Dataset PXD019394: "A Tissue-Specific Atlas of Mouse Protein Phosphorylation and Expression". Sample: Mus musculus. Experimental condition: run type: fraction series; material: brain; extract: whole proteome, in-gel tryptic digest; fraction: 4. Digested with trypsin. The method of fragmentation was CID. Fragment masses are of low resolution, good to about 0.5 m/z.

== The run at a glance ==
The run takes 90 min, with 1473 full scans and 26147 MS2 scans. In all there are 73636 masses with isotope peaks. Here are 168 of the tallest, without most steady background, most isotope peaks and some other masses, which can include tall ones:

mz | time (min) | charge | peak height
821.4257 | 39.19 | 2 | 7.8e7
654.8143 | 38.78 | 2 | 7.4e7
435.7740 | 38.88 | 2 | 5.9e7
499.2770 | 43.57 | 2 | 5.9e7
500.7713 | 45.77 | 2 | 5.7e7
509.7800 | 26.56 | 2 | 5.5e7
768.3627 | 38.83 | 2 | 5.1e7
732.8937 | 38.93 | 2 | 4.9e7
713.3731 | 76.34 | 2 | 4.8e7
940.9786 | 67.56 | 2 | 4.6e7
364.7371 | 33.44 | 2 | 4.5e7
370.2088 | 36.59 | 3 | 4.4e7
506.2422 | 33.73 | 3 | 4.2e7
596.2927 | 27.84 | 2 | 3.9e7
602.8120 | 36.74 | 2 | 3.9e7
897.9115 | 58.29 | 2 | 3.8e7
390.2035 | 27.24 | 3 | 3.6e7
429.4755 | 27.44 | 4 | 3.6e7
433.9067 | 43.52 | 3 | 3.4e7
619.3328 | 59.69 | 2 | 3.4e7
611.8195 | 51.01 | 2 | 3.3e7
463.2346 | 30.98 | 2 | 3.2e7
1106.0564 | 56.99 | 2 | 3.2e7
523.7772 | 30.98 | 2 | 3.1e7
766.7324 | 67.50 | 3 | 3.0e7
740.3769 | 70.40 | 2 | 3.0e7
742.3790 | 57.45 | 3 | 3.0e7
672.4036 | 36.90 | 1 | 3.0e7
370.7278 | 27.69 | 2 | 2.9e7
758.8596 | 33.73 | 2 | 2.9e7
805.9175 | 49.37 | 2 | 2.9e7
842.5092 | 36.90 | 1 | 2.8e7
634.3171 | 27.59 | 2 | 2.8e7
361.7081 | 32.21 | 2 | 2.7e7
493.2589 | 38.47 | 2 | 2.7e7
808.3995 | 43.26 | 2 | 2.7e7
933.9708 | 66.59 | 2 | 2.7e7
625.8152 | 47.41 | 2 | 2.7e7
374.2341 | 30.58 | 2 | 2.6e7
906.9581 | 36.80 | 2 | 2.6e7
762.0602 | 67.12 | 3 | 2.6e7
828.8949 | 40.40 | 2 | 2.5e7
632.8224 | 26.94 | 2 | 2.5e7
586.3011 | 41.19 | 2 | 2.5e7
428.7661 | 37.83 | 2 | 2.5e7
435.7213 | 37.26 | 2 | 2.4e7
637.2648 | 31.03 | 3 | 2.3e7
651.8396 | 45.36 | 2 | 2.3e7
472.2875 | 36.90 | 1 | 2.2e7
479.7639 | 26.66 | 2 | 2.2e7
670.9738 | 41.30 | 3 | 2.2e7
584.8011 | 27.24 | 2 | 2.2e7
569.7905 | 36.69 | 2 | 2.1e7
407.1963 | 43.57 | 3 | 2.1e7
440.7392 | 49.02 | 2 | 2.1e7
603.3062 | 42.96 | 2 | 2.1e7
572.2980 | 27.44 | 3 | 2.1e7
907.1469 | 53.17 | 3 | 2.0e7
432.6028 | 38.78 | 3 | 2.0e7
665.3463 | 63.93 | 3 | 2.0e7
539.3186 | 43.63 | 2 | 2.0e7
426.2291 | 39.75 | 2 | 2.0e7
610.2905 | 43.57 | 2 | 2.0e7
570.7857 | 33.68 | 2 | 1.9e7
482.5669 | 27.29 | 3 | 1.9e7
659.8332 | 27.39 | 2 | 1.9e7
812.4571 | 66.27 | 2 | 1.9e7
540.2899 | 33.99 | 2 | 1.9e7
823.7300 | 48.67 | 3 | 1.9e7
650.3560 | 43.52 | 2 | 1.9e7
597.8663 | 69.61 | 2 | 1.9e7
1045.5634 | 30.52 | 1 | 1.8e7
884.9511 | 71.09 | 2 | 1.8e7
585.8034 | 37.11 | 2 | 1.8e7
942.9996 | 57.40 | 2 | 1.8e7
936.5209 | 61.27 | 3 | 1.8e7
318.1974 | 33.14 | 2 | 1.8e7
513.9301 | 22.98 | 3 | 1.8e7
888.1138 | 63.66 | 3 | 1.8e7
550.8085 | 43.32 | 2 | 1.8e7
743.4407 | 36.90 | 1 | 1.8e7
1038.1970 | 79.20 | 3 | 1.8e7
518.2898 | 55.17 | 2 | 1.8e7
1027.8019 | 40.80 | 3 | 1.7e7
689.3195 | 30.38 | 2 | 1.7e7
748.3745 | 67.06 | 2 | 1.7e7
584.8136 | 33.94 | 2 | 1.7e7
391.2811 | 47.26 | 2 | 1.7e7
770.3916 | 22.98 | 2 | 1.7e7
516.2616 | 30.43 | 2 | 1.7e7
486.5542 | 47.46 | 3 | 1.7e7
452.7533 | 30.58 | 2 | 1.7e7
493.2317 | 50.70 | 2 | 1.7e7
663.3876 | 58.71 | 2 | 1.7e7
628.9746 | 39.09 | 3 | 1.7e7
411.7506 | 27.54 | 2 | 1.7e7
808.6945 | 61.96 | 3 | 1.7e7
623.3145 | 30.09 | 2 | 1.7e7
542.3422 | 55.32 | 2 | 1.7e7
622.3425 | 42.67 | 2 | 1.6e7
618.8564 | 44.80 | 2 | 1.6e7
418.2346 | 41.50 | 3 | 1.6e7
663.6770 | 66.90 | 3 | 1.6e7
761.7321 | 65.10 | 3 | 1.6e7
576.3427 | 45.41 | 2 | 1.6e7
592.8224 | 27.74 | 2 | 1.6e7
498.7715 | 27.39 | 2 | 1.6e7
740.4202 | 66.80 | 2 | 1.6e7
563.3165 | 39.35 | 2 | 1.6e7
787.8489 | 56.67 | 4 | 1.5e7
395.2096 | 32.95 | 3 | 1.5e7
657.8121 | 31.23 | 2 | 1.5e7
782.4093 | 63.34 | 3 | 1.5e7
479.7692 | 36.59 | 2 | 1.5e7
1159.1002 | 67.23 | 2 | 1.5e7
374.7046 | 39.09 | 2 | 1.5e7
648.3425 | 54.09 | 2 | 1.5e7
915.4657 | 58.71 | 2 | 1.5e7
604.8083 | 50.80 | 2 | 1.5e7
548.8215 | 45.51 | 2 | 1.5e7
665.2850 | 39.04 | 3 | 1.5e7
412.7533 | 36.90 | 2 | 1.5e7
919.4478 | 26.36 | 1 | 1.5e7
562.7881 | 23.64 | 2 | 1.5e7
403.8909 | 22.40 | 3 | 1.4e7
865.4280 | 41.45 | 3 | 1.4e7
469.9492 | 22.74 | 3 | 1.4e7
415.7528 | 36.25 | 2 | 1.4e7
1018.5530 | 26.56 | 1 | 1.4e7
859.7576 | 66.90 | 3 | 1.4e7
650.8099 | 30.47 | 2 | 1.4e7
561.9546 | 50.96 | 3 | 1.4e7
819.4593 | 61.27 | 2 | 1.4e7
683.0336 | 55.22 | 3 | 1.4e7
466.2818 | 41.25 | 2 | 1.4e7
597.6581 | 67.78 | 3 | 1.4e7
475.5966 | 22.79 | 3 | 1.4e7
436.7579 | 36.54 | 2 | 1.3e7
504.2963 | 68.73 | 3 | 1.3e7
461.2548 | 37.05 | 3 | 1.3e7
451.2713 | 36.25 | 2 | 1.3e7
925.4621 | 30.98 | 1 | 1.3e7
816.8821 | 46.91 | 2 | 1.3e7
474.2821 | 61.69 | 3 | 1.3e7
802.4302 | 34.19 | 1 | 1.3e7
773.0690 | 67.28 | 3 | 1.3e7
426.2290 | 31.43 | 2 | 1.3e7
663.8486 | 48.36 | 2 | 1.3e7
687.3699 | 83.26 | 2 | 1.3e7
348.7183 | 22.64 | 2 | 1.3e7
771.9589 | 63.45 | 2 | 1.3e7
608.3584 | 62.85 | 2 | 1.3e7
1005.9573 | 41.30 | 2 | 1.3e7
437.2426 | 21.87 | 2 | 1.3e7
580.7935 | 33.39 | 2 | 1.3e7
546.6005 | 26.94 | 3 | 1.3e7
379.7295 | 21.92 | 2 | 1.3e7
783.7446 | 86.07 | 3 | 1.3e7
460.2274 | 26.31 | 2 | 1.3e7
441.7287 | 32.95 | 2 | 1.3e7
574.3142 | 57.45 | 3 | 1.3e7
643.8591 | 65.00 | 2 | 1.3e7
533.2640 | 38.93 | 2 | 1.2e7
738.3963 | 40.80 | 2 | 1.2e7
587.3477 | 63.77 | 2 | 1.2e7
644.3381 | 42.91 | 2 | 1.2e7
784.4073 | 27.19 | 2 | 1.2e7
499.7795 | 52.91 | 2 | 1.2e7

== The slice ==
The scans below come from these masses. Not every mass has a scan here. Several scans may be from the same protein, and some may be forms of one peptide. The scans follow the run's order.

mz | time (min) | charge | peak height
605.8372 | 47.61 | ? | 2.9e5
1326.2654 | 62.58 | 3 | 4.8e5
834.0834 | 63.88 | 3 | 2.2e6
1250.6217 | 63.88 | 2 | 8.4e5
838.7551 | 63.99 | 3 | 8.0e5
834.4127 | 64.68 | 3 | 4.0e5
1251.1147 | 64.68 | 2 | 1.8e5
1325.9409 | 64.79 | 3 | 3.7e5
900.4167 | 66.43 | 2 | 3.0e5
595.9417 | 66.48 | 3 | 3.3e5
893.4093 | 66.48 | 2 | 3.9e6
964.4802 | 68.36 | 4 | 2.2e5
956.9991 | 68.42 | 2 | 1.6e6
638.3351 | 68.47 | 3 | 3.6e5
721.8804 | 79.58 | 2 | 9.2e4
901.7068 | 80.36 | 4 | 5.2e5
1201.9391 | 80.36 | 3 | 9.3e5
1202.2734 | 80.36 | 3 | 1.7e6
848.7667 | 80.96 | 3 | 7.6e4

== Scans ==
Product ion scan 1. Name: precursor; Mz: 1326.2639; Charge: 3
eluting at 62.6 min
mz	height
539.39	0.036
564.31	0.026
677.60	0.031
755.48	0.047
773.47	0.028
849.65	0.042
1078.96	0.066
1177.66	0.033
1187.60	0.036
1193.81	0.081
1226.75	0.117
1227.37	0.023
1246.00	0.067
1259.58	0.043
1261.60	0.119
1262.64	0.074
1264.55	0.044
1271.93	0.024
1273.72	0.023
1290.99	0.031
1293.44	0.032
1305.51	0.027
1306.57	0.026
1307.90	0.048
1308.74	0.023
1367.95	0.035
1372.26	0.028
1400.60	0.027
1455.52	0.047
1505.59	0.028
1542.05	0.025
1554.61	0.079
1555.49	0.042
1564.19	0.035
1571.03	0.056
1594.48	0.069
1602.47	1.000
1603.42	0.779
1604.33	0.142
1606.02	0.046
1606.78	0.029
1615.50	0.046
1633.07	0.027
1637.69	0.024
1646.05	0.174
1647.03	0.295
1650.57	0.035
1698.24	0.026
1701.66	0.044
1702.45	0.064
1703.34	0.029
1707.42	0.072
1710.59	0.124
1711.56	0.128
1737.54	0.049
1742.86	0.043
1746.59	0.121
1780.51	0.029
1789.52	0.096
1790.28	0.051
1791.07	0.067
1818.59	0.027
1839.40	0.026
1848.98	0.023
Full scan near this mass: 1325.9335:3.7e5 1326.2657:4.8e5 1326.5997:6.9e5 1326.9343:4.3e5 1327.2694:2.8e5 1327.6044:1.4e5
Interpreted peaks: 1602.47 = y29^2 | 1646.05 = y30^2 | 1710.59 = y31^2 | 1746.59 = y32^2 | 1226.75 = y34^3 | 1789.52 = y33^2 | 1193.81 = y33^3 or y22-H2O^2 | 1707.42 = b32^2 | 1246.00 = y23^2 | 1078.96 = y20^2 | 755.48 = b8-H2O | 1742.86 = b33^2 | 539.39 = b6-H2O | 1505.59 = y27^2 | 773.47 = b8 | 1400.60 = b25^2 | 1839.40 = y34^2 | 564.31 = y5
Proposed peptide: TVVVSAESPPQM[Oxidation]DESSC[Carbamidomethyl]PSHQ[Deamidated]TWLEGAEATALAC[Carbamidomethyl]SAR
Certainty: fairly high
From: Intercellular adhesion molecule 5 (Icam5, Q60625)

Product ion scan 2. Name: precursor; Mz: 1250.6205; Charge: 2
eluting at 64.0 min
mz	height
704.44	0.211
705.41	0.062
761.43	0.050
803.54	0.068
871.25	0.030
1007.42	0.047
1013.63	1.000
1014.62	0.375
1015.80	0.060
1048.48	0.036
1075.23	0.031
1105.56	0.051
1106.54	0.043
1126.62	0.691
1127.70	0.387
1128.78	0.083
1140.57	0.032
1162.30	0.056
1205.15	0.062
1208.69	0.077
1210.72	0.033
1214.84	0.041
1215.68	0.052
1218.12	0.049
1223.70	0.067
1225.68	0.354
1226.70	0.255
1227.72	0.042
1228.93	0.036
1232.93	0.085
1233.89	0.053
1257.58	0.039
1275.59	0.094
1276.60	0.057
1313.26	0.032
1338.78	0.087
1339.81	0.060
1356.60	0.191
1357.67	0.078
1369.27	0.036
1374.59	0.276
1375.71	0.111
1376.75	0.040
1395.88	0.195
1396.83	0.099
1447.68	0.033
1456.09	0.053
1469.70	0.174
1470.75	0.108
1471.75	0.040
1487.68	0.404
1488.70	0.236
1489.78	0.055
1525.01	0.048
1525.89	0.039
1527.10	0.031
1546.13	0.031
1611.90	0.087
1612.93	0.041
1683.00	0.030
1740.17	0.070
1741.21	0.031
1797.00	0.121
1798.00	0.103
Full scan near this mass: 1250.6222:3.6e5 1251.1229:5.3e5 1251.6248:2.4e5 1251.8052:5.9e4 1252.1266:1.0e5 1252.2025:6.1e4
Interpreted peaks: 1013.63 = y10 | 1126.62 = y11 | 1487.68 = b15 | 1127.70 = y11+i | 1014.62 = y10+i | 1225.68 = y12 | 1374.59 = b14 | 1226.70 = y12+i | 1488.70 = b15+i | 704.44 = y7 | 1395.88 = y14 | 1356.60 = b14-H2O | 1469.70 = b15-H2O | 1797.00 = b18 | 1375.71 = b14+i | 1470.75 = b15-H2O+i | 1798.00 = b18+i | 1396.83 = y14+i | 1275.59 = b13 | 1338.78 = y13 | 1611.90 = y16 | 1357.67 = b14-H2O+i | 1208.69 = y12-NH3 | 803.54 = y8 | 705.41 = y7+i | 1339.81 = y13+i | 1276.60 = b13+i | 1162.30 = b12 | 1105.56 = b11 | 761.43 = b7 | 1525.01 = y15 | 1106.54 = b11+i | 1612.93 = y16+i | 1257.58 = b13-H2O | 1525.89 = y15+i | 1683.00 = y17 | 871.25 = b9-H2O
Proposed peptide: VEC[Carbamidomethyl]VGSEGASEGIVLPLVSSNSGPR
Certainty: high
From: Intercellular adhesion molecule 5 (Icam5, Q60625)

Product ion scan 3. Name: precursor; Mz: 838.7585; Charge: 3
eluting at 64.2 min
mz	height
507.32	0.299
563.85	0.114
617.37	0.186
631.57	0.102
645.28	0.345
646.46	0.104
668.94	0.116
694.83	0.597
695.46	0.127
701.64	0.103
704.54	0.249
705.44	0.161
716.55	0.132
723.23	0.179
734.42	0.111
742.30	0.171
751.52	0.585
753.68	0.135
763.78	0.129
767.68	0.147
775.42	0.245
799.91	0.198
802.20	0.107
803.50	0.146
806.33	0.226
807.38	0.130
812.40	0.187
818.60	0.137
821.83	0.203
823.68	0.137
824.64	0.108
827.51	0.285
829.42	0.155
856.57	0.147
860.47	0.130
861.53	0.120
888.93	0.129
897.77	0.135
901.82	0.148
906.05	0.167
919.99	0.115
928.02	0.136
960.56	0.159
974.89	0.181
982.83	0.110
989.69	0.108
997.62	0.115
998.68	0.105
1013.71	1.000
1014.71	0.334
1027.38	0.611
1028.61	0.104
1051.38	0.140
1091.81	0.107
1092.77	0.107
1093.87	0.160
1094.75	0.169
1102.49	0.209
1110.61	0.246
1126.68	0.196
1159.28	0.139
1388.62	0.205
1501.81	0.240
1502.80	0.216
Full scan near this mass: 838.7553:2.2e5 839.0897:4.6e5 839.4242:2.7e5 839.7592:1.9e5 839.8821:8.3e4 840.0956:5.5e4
Interpreted peaks: 1013.71 = y10 | 694.83 = b14^2 | 751.52 = b15^2 | 645.28 = b13^2 | 1014.71 = y10+i | 507.32 = y10^2 | 704.54 = y7 | 775.42 = b7 | 1501.81 = b15 | 1502.80 = b15+i | 1388.62 = b14 | 799.91 = b16^2 | 1126.68 = y11 | 617.37 = y6 | 906.05 = b18^2 | 1093.87 = b22^2 | 856.57 = b17^2 | 803.50 = y8 | 563.85 = y11^2
Proposed peptide: VEC[Propionamide]VGSEGASEGIVLPLVSSNSGPR
Certainty: very low
From: Intercellular adhesion molecule 5 (Icam5, Q60625), if the peptide is right

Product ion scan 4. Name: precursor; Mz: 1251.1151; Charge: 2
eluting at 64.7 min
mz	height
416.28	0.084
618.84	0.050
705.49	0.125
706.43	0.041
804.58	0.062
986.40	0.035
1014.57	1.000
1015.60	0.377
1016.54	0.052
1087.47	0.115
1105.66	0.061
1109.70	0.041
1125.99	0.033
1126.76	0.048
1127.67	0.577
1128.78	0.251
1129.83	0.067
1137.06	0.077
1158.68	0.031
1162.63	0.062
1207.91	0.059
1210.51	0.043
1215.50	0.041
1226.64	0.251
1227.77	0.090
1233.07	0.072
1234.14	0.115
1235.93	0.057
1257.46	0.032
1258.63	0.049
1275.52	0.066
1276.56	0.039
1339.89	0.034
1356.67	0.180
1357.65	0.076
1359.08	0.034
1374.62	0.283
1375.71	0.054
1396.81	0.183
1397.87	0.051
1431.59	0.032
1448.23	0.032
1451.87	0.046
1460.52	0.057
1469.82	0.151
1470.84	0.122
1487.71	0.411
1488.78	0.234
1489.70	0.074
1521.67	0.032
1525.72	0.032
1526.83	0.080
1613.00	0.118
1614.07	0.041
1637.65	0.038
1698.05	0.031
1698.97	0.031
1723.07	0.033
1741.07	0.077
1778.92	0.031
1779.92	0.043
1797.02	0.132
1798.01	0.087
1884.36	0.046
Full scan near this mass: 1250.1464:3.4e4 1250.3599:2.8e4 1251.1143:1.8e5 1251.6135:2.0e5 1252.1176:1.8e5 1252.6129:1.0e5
Compared with scan 2, the neutral mass is about 0.99 Da heavier. The peaks in common include scan 2's b11, b12, b13, b14, b15 and b18.
Interpreted peaks: 1014.57 = y10 | 1127.67 = y11 | 1487.71 = b15 | 1015.60 = y10+i | 1374.62 = b14 | 1128.78 = y11+i | 1226.64 = y12 | 1488.78 = b15+i | 1396.81 = y14 | 1356.67 = b14-H2O | 1469.82 = b15-H2O | 1797.02 = b18 | 705.49 = y7 | 1470.84 = b15-H2O+i | 1613.00 = y16 | 1087.47 = b11-H2O | 1227.77 = y12+i | 1798.01 = b18+i | 416.28 = y4 | 1137.06 = y23^2 | 1741.07 = y18 | 1357.65 = b14-H2O+i | 1275.52 = b13 | 1162.63 = b12 | 804.58 = y8 | 1105.66 = b11 | 1375.71 = b14+i | 1397.87 = y14+i | 706.43 = y7+i | 1614.07 = y16+i | 1109.70 = y11-H2O | 1276.56 = b13+i | 1339.89 = y13 | 1723.07 = y18-H2O | 1257.46 = b13-H2O | 1525.72 = y15 | 1698.97 = b17+i | 1778.92 = b18-H2O | 1698.05 = b17
Proposed peptide: VEC[Carbamidomethyl]VGSEGASEGIVLPLVSSN[Deamidated]SGPR
Certainty: fairly high
From: Intercellular adhesion molecule 5 (Icam5, Q60625)

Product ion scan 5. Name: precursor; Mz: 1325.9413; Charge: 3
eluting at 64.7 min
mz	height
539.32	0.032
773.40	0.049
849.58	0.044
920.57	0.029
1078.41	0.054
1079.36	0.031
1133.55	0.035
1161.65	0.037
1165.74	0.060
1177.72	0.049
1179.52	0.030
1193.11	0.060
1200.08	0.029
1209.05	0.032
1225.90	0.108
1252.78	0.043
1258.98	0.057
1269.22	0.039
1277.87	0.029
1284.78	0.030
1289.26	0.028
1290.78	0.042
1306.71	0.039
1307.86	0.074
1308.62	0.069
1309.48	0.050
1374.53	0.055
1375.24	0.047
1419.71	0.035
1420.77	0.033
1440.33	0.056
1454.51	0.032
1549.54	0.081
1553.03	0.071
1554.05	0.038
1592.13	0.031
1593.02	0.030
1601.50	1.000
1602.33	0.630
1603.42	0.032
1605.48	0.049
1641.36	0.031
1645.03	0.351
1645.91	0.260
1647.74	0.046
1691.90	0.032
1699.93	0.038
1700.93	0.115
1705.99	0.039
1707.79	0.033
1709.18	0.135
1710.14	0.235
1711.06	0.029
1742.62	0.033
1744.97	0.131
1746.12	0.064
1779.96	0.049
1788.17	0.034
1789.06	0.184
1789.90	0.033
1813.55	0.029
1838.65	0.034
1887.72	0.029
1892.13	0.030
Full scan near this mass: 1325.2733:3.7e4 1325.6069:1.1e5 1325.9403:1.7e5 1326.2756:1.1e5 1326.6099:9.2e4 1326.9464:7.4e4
Relative to scan 1, the neutral mass is about 0.97 Da lighter. Recurring here: that scan's b8, y31^2 and y33^2.
Interpreted peaks: 1710.14 = y31^2 | 1789.06 = y33^2 | 773.40 = b8 | 849.58 = y8 | 1306.71 = y13 | 1419.71 = y14 | 1420.77 = y14+i | 539.32 = b6-H2O | 920.57 = y9
Proposed peptide: TVVVSAESPPQM[Oxidation]DESSC[Carbamidomethyl]PSHQTWLEGAEATALAC[Carbamidomethyl]SAR
Certainty: fairly high
From: Intercellular adhesion molecule 5 (Icam5, Q60625)

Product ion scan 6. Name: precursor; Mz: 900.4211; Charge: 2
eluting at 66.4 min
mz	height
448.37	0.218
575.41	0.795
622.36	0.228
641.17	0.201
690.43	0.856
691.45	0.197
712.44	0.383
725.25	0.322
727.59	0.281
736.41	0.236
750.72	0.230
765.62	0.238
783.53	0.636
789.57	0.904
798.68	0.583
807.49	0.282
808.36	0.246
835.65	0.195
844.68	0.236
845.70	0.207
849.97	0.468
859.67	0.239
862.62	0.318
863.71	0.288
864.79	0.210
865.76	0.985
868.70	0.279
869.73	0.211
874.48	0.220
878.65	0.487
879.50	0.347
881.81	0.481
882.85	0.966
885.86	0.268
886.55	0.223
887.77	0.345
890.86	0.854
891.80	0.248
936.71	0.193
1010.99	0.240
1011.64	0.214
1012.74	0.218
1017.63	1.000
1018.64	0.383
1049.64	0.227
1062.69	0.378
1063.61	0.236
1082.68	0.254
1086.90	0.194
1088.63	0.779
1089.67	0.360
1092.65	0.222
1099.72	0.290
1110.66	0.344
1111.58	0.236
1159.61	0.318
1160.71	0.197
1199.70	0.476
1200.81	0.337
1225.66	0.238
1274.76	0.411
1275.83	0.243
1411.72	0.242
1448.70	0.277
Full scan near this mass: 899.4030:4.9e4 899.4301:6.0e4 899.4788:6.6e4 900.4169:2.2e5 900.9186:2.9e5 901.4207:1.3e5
Interpreted peaks: 1017.63 = y9 | 789.57 = y7 | 690.43 = y6 | 575.41 = y5 | 1088.63 = y10 | 783.53 = b7 | 798.68 = y14^2 | 1274.76 = y12 | 1018.64 = y9+i | 712.44 = b6 | 1089.67 = y10+i | 1110.66 = b10 | 725.25 = y13^2 | 1159.61 = y11 | 1448.70 = y13 | 1275.83 = y12+i | 1411.72 = b13 | 1225.66 = b11 | 1111.58 = b10+i | 886.55 = y8-H2O | 1092.65 = b10-H2O | 1011.64 = b9 | 691.45 = y6+i | 1160.71 = y11+i
Proposed peptide: GFFC[Propionamide]DAALDVDGETLR
Certainty: fairly high
From: Intercellular adhesion molecule 5 (Icam5, Q60625)

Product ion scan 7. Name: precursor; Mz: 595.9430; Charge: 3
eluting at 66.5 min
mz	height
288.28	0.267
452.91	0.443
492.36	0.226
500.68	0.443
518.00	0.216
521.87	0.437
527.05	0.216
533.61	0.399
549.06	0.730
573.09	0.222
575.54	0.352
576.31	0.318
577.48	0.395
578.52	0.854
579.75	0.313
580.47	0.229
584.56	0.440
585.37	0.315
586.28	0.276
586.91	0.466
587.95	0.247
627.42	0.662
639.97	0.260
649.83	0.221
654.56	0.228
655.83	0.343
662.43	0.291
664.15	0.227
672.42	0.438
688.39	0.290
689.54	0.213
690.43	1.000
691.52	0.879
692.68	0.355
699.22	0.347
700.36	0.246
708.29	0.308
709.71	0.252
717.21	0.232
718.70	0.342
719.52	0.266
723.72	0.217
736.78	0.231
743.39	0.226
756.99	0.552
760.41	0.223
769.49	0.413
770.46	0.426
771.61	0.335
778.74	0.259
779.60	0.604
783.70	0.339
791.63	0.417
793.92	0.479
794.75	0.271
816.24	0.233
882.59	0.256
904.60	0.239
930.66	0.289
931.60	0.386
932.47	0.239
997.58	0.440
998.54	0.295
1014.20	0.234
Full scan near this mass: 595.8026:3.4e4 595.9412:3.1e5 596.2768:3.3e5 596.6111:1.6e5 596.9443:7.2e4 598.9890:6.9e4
Relative to scan 6, the neutral mass is about 14.02 Da lighter. Shared peaks include that scan's y5 and y6. Shifted by that mass, divided by the ion's charge: that scan's b7 to 769.49, b9 to 997.58, y14^2 to 791.63.
Interpreted peaks: 690.43 = y6 | 549.06 = b10^2 | 627.42 = b5 | 452.91 = y8^2 | 997.58 = b9 | 791.63 = y14^2 | 769.49 = b7 | 575.54 = y5 | 998.54 = b9+i | 288.28 = y2 or y5^2 | 882.59 = b8 | 904.60 = y8 | 580.47 = y11^2
Proposed peptide: GFFC[Carbamidomethyl]DAALDVDGETLR
Certainty: high
From: Intercellular adhesion molecule 5 (Icam5, Q60625)

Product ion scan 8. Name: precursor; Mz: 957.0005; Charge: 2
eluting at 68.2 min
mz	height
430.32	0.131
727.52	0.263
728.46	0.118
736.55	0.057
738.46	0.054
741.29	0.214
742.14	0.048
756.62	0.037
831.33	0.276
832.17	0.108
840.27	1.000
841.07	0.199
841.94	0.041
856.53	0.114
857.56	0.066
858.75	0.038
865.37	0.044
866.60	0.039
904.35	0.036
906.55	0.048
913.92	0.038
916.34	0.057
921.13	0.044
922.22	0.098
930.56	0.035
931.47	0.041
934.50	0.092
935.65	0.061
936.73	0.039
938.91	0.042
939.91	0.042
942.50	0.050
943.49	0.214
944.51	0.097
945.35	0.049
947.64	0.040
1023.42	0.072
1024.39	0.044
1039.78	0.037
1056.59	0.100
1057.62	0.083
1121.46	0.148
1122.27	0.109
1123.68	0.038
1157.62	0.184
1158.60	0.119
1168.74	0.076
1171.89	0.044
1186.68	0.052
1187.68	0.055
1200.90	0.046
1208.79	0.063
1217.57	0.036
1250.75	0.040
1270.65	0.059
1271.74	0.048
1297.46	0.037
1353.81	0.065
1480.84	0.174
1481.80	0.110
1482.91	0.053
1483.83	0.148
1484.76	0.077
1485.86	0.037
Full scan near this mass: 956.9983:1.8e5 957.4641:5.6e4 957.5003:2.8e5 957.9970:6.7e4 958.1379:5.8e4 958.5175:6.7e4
Interpreted peaks: 840.27 = y16^2 | 727.52 = y7 | 943.49 = y9 | 741.29 = y14^2 | 1157.62 = y11 | 1480.84 = y14 | 1483.83 = b14 | 430.32 = y4 | 1158.60 = y11+i | 856.53 = y8 | 1481.80 = y14+i | 1056.59 = y10 | 944.51 = y9+i | 1484.76 = b14+i | 1168.74 = b11-H2O | 857.56 = b8 | 1270.65 = y12 | 738.46 = b7-H2O | 1186.68 = b11 | 1271.74 = y12+i | 858.75 = b8+i | 756.62 = b7
Proposed peptide: SFPTPLLTLSEPEAPEGK
Certainty: high
From: Intercellular adhesion molecule 5 (Icam5, Q60625)

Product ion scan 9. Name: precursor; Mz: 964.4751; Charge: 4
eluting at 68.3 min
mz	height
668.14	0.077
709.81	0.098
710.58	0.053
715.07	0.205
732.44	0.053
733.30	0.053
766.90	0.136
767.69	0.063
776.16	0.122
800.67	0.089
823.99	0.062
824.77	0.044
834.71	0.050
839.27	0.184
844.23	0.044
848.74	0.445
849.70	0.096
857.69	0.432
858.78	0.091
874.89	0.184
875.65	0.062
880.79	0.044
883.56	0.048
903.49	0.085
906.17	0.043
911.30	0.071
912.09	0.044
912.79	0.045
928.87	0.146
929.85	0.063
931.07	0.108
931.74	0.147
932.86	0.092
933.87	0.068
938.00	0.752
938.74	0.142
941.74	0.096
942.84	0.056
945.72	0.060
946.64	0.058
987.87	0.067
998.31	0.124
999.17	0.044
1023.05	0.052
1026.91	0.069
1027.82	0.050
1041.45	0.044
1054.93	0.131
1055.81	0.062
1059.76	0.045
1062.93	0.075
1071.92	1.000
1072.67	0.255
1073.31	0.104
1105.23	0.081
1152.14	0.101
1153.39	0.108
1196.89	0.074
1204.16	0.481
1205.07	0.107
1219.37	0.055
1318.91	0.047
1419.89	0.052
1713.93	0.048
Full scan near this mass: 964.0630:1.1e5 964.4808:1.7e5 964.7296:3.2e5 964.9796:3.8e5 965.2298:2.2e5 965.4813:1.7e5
Interpreted peaks: 1071.92 = y20^2 | 857.69 = b15^2 | 715.07 = y20^3 | 766.90 = y14^2 or b14-H2O^2 | 1054.93 = b19^2 | 998.31 = b18^2 | 776.16 = b14^2 | 931.07 = y17^2 | 1153.39 = y21^2 | 709.81 = y13^2 | 941.74 = b17^2 | 1105.23 = b20^2 | 1196.89 = y22^2 | 987.87 = y18^2 | 823.99 = y15^2 | 732.44 = b13^2 | 1023.05 = y19^2 | 1713.93 = b15 | 1318.91 = y24^2 | 1059.76 = b10
Proposed peptide: THVTLHGAELC[Carbamidomethyl]DESYPALLTDIPVGDLHPGEQLEK
Certainty: fairly high
From: Trafficking protein particle complex subunit 11 (Trappc11, B2RXC1)

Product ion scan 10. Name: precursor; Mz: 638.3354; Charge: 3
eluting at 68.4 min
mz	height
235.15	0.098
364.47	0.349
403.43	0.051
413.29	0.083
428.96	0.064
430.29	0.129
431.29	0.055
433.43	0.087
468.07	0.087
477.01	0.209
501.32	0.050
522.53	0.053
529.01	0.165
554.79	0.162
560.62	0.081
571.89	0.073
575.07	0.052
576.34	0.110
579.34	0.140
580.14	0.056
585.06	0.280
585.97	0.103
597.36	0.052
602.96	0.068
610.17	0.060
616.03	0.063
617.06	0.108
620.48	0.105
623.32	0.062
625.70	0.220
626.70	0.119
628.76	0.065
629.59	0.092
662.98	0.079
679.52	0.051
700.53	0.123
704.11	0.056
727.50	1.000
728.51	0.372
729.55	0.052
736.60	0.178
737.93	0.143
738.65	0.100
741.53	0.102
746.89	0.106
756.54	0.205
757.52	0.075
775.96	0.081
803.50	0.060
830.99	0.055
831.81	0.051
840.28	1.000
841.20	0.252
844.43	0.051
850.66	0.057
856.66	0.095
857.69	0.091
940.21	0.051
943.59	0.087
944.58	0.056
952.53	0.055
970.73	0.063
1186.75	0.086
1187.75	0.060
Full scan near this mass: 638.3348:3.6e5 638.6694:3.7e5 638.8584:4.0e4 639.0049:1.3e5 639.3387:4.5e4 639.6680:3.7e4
Same neutral mass as scan 8, at another charge and at about the same time. Recurring here: scan 8's b7, b11, y4, y7, y8, y9 and y16^2.
Interpreted peaks: 727.50 = y7 | 840.28 = y16^2 | 728.51 = y7+i | 364.47 = y7^2 | 585.06 = b11-H2O^2 | 477.01 = b9-H2O^2 | 756.54 = b7 | 529.01 = y10^2 | 579.34 = y11^2 | 430.29 = y4 | 235.15 = b2 | 856.66 = y8 | 943.59 = y9 | 433.43 = b4 | 1186.75 = b11 | 413.29 = y4-NH3 | 757.52 = b7+i | 428.96 = y8^2 | 970.73 = b9 | 1187.75 = b11+i | 944.58 = y9+i | 830.99 = y16-H2O^2 | 952.53 = b9-H2O | 501.32 = y5
Proposed peptide: SFPTPLLTLSEPEAPEGK
Certainty: high
From: Intercellular adhesion molecule 5 (Icam5, Q60625)

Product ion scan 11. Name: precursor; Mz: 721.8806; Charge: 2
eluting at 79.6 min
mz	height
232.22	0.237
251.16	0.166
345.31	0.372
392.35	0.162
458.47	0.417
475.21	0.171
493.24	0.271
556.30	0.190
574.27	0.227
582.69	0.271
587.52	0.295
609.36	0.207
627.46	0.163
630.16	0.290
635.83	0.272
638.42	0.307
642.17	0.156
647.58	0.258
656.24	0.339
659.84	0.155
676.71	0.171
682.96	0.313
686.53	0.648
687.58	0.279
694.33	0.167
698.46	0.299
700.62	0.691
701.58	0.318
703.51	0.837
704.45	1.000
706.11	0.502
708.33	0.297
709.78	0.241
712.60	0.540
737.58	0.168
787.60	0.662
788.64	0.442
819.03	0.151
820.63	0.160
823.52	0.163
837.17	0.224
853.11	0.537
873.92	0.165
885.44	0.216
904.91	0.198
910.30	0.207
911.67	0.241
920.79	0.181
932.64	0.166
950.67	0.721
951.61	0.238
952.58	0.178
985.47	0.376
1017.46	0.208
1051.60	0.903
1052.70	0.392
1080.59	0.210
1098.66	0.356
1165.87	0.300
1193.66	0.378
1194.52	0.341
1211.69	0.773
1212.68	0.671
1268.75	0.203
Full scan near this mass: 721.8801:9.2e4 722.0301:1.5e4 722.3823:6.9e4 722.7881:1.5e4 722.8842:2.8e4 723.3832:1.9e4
Interpreted peaks: 1051.60 = y9 | 1211.69 = b10 | 950.67 = y8 | 700.62 = y6 | 1212.68 = b10+i | 787.60 = y7 | 712.60 = parent-H2O^2 | 458.47 = y4 | 1052.70 = y9+i | 1193.66 = b10-H2O | 985.47 = b8 | 345.31 = y3 | 1098.66 = b9 | 1194.52 = b10-H2O+i | 656.24 = b5 | 701.58 = y6+i | 638.42 = b5-H2O | 587.52 = y5 | 493.24 = b4 | 951.61 = y8+i | 232.22 = y2 | 1080.59 = b9-H2O | 1268.75 = b11 | 475.21 = b4-H2O | 251.16 = a2 | 932.64 = y8-H2O | 392.35 = b3
Proposed peptide: DYITYSLELLGR
Certainty: high
From: Trafficking protein particle complex subunit 11 (Trappc11, B2RXC1)

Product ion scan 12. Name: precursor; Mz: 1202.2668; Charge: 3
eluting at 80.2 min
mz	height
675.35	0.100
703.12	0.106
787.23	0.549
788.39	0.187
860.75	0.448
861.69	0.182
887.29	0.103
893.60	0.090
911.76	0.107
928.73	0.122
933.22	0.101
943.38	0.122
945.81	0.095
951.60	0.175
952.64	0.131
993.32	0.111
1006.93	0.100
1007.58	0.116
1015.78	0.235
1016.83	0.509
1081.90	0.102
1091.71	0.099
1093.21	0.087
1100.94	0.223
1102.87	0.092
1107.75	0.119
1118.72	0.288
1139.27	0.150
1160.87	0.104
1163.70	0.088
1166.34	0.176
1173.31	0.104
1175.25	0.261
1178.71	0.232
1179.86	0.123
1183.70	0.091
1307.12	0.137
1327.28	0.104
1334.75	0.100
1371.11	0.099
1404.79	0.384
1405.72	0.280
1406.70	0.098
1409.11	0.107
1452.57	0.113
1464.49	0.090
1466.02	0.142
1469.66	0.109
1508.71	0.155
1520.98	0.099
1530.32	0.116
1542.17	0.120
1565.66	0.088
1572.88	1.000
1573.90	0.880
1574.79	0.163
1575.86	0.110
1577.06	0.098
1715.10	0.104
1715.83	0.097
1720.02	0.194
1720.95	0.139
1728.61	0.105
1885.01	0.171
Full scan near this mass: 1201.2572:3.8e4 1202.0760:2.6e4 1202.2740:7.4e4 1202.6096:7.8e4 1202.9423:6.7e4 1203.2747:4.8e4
Interpreted peaks: 1572.88 = y15 | 1573.90 = y15+i | 787.23 = y15^2 | 1016.83 = b18^2 | 860.75 = y16^2 | 1404.79 = y13 | 1405.72 = y13+i | 1178.71 = y11 | 1720.02 = y16 | 951.60 = y8 | 1466.02 = b27^2 | 1720.95 = y16+i | 952.64 = y8+i | 1179.86 = y11+i | 703.12 = y13^2 | 887.29 = b16^2 | 675.35 = y6 | 1715.83 = b15 or b32^2 | 945.81 = y18^2
Proposed peptide: VLEVDSER[Deamidated]PVTC[Carbamidomethyl]TLDGLFPAPEAGVYLSLGDQR
Certainty: very low
From: Intercellular adhesion molecule 5 (Icam5, Q60625), if the peptide is right

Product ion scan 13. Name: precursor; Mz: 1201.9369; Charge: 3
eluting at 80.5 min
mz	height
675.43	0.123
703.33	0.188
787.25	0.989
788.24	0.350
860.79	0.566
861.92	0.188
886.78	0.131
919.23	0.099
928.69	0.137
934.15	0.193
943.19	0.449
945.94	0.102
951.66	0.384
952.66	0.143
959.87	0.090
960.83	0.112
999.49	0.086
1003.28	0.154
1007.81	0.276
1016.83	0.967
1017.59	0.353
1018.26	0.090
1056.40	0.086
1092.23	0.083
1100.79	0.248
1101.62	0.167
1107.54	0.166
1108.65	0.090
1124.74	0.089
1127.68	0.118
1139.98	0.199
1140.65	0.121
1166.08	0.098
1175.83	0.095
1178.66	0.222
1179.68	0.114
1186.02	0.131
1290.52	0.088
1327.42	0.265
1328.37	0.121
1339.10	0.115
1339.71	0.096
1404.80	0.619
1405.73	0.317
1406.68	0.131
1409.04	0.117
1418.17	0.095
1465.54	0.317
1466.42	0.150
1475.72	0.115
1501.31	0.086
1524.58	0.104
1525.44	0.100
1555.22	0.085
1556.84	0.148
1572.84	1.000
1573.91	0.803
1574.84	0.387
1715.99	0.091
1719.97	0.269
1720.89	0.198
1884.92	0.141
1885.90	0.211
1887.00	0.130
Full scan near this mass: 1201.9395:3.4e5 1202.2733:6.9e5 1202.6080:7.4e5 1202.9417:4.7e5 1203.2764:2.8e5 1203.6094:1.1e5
Interpreted peaks: 1572.84 = y15 | 787.25 = y15^2 | 1016.83 = b18^2 | 1573.91 = y15+i | 1404.80 = y13 | 860.79 = y16^2 | 943.19 = b17^2 | 951.66 = y8 | 1405.73 = y13+i | 1465.54 = b27^2 | 1719.97 = y16 | 1327.42 = b25^2 | 1100.79 = b20^2 | 1178.66 = y11 | 1720.89 = y16+i | 934.15 = b17-H2O^2 | 1107.54 = y10 | 1003.28 = y19^2 | 952.66 = y8+i | 1884.92 = b17 | 886.78 = b16^2 | 675.43 = y6 | 1409.04 = b26^2 | 1339.10 = y25^2 | 1475.72 = y14 | 1179.68 = y11+i | 945.94 = y18^2 | 1108.65 = y10+i | 1124.74 = b10 | 1290.52 = y24^2
Proposed peptide: VLEVDSERPVTC[Carbamidomethyl]TLDGLFPAPEAGVYLSLGDQR
Certainty: high
From: Intercellular adhesion molecule 5 (Icam5, Q60625)

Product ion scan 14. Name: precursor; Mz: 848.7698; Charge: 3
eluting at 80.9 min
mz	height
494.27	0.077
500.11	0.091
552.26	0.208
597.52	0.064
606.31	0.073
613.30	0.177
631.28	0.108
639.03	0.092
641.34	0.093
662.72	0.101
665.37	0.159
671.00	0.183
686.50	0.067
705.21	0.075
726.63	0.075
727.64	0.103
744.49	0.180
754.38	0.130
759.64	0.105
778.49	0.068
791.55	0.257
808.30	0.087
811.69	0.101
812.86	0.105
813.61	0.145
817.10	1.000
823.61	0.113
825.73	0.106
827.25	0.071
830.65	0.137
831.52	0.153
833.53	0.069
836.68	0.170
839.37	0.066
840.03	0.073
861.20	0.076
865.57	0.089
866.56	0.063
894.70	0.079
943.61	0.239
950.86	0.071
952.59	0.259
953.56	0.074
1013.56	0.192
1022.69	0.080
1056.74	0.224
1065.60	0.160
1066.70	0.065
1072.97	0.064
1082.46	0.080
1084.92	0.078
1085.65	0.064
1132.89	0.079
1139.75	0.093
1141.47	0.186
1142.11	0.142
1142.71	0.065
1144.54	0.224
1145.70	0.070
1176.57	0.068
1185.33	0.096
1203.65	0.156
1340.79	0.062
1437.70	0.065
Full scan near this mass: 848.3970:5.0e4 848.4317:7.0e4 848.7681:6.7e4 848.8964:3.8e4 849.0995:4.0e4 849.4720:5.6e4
Interpreted peaks: 1141.47 = b20^2 | 823.61 = y7 | 825.73 = b14^2 | 1185.33 = b21^2 | 808.30 = b7 | 1022.69 = y9 | 861.20 = b15^2
Proposed peptide: LAEDEIHWDSVIIQASTM[Oxidation]IISR as its M+1 isotope
Certainty: low
Runners-up: FLNRSSQESLDIKEGRPSMPPR (very low)
Another sequence also explains some of the peaks.
From: Trafficking protein particle complex subunit 11 (Trappc11, B2RXC1), if the peptide is right

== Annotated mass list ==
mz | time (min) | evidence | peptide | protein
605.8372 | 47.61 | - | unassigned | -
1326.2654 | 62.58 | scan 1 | TVVVSAESPPQM[Oxidation]DESSC[Carbamidomethyl]PSHQ[Deamidated]TWLEGAEATALAC[Carbamidomethyl]SAR | Icam5
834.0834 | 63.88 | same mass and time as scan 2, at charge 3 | VEC[Carbamidomethyl]VGSEGASEGIVLPLVSSNSGPR | Icam5
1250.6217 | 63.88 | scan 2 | VEC[Carbamidomethyl]VGSEGASEGIVLPLVSSNSGPR | Icam5
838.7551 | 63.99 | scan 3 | VEC[Propionamide]VGSEGASEGIVLPLVSSNSGPR (only a guess) | Icam5, if the peptide is right
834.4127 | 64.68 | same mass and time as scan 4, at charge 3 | VEC[Carbamidomethyl]VGSEGASEGIVLPLVSSN[Deamidated]SGPR | Icam5
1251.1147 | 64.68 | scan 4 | VEC[Carbamidomethyl]VGSEGASEGIVLPLVSSN[Deamidated]SGPR | Icam5
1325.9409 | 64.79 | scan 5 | TVVVSAESPPQM[Oxidation]DESSC[Carbamidomethyl]PSHQTWLEGAEATALAC[Carbamidomethyl]SAR | Icam5
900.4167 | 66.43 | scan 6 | GFFC[Propionamide]DAALDVDGETLR | Icam5
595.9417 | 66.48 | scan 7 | GFFC[Carbamidomethyl]DAALDVDGETLR | Icam5
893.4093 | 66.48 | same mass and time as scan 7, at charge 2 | GFFC[Carbamidomethyl]DAALDVDGETLR | Icam5
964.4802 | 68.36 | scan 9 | THVTLHGAELC[Carbamidomethyl]DESYPALLTDIPVGDLHPGEQLEK | Trappc11
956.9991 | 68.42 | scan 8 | SFPTPLLTLSEPEAPEGK | Icam5
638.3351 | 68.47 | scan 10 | SFPTPLLTLSEPEAPEGK | Icam5
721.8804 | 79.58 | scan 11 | DYITYSLELLGR | Trappc11
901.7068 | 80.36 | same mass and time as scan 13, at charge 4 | VLEVDSERPVTC[Carbamidomethyl]TLDGLFPAPEAGVYLSLGDQR | Icam5
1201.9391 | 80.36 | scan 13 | VLEVDSERPVTC[Carbamidomethyl]TLDGLFPAPEAGVYLSLGDQR | Icam5
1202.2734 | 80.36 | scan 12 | VLEVDSER[Deamidated]PVTC[Carbamidomethyl]TLDGLFPAPEAGVYLSLGDQR (only a guess) | Icam5, if the peptide is right
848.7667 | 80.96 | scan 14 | LAEDEIHWDSVIIQASTM[Oxidation]IISR as its M+1 isotope (only a guess) | Trappc11, if the peptide is right

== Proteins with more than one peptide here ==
- Scans 1, 2, 4, 5, 6, 7, 8, 10 and 13: 5 peptides of Intercellular adhesion molecule 5 (Icam5, Q60625). These scans cover residues 238-270, 321-338, 380-395, 605-629 and 656-692 of its 917 residues. Scans 3 and 12 may belong here too.
- Scans 9 and 11: 2 peptides of Trafficking protein particle complex subunit 11 (Trappc11, B2RXC1). These scans cover residues 511-522 and 805-839 of its 1133 residues. Scan 14 may belong here too.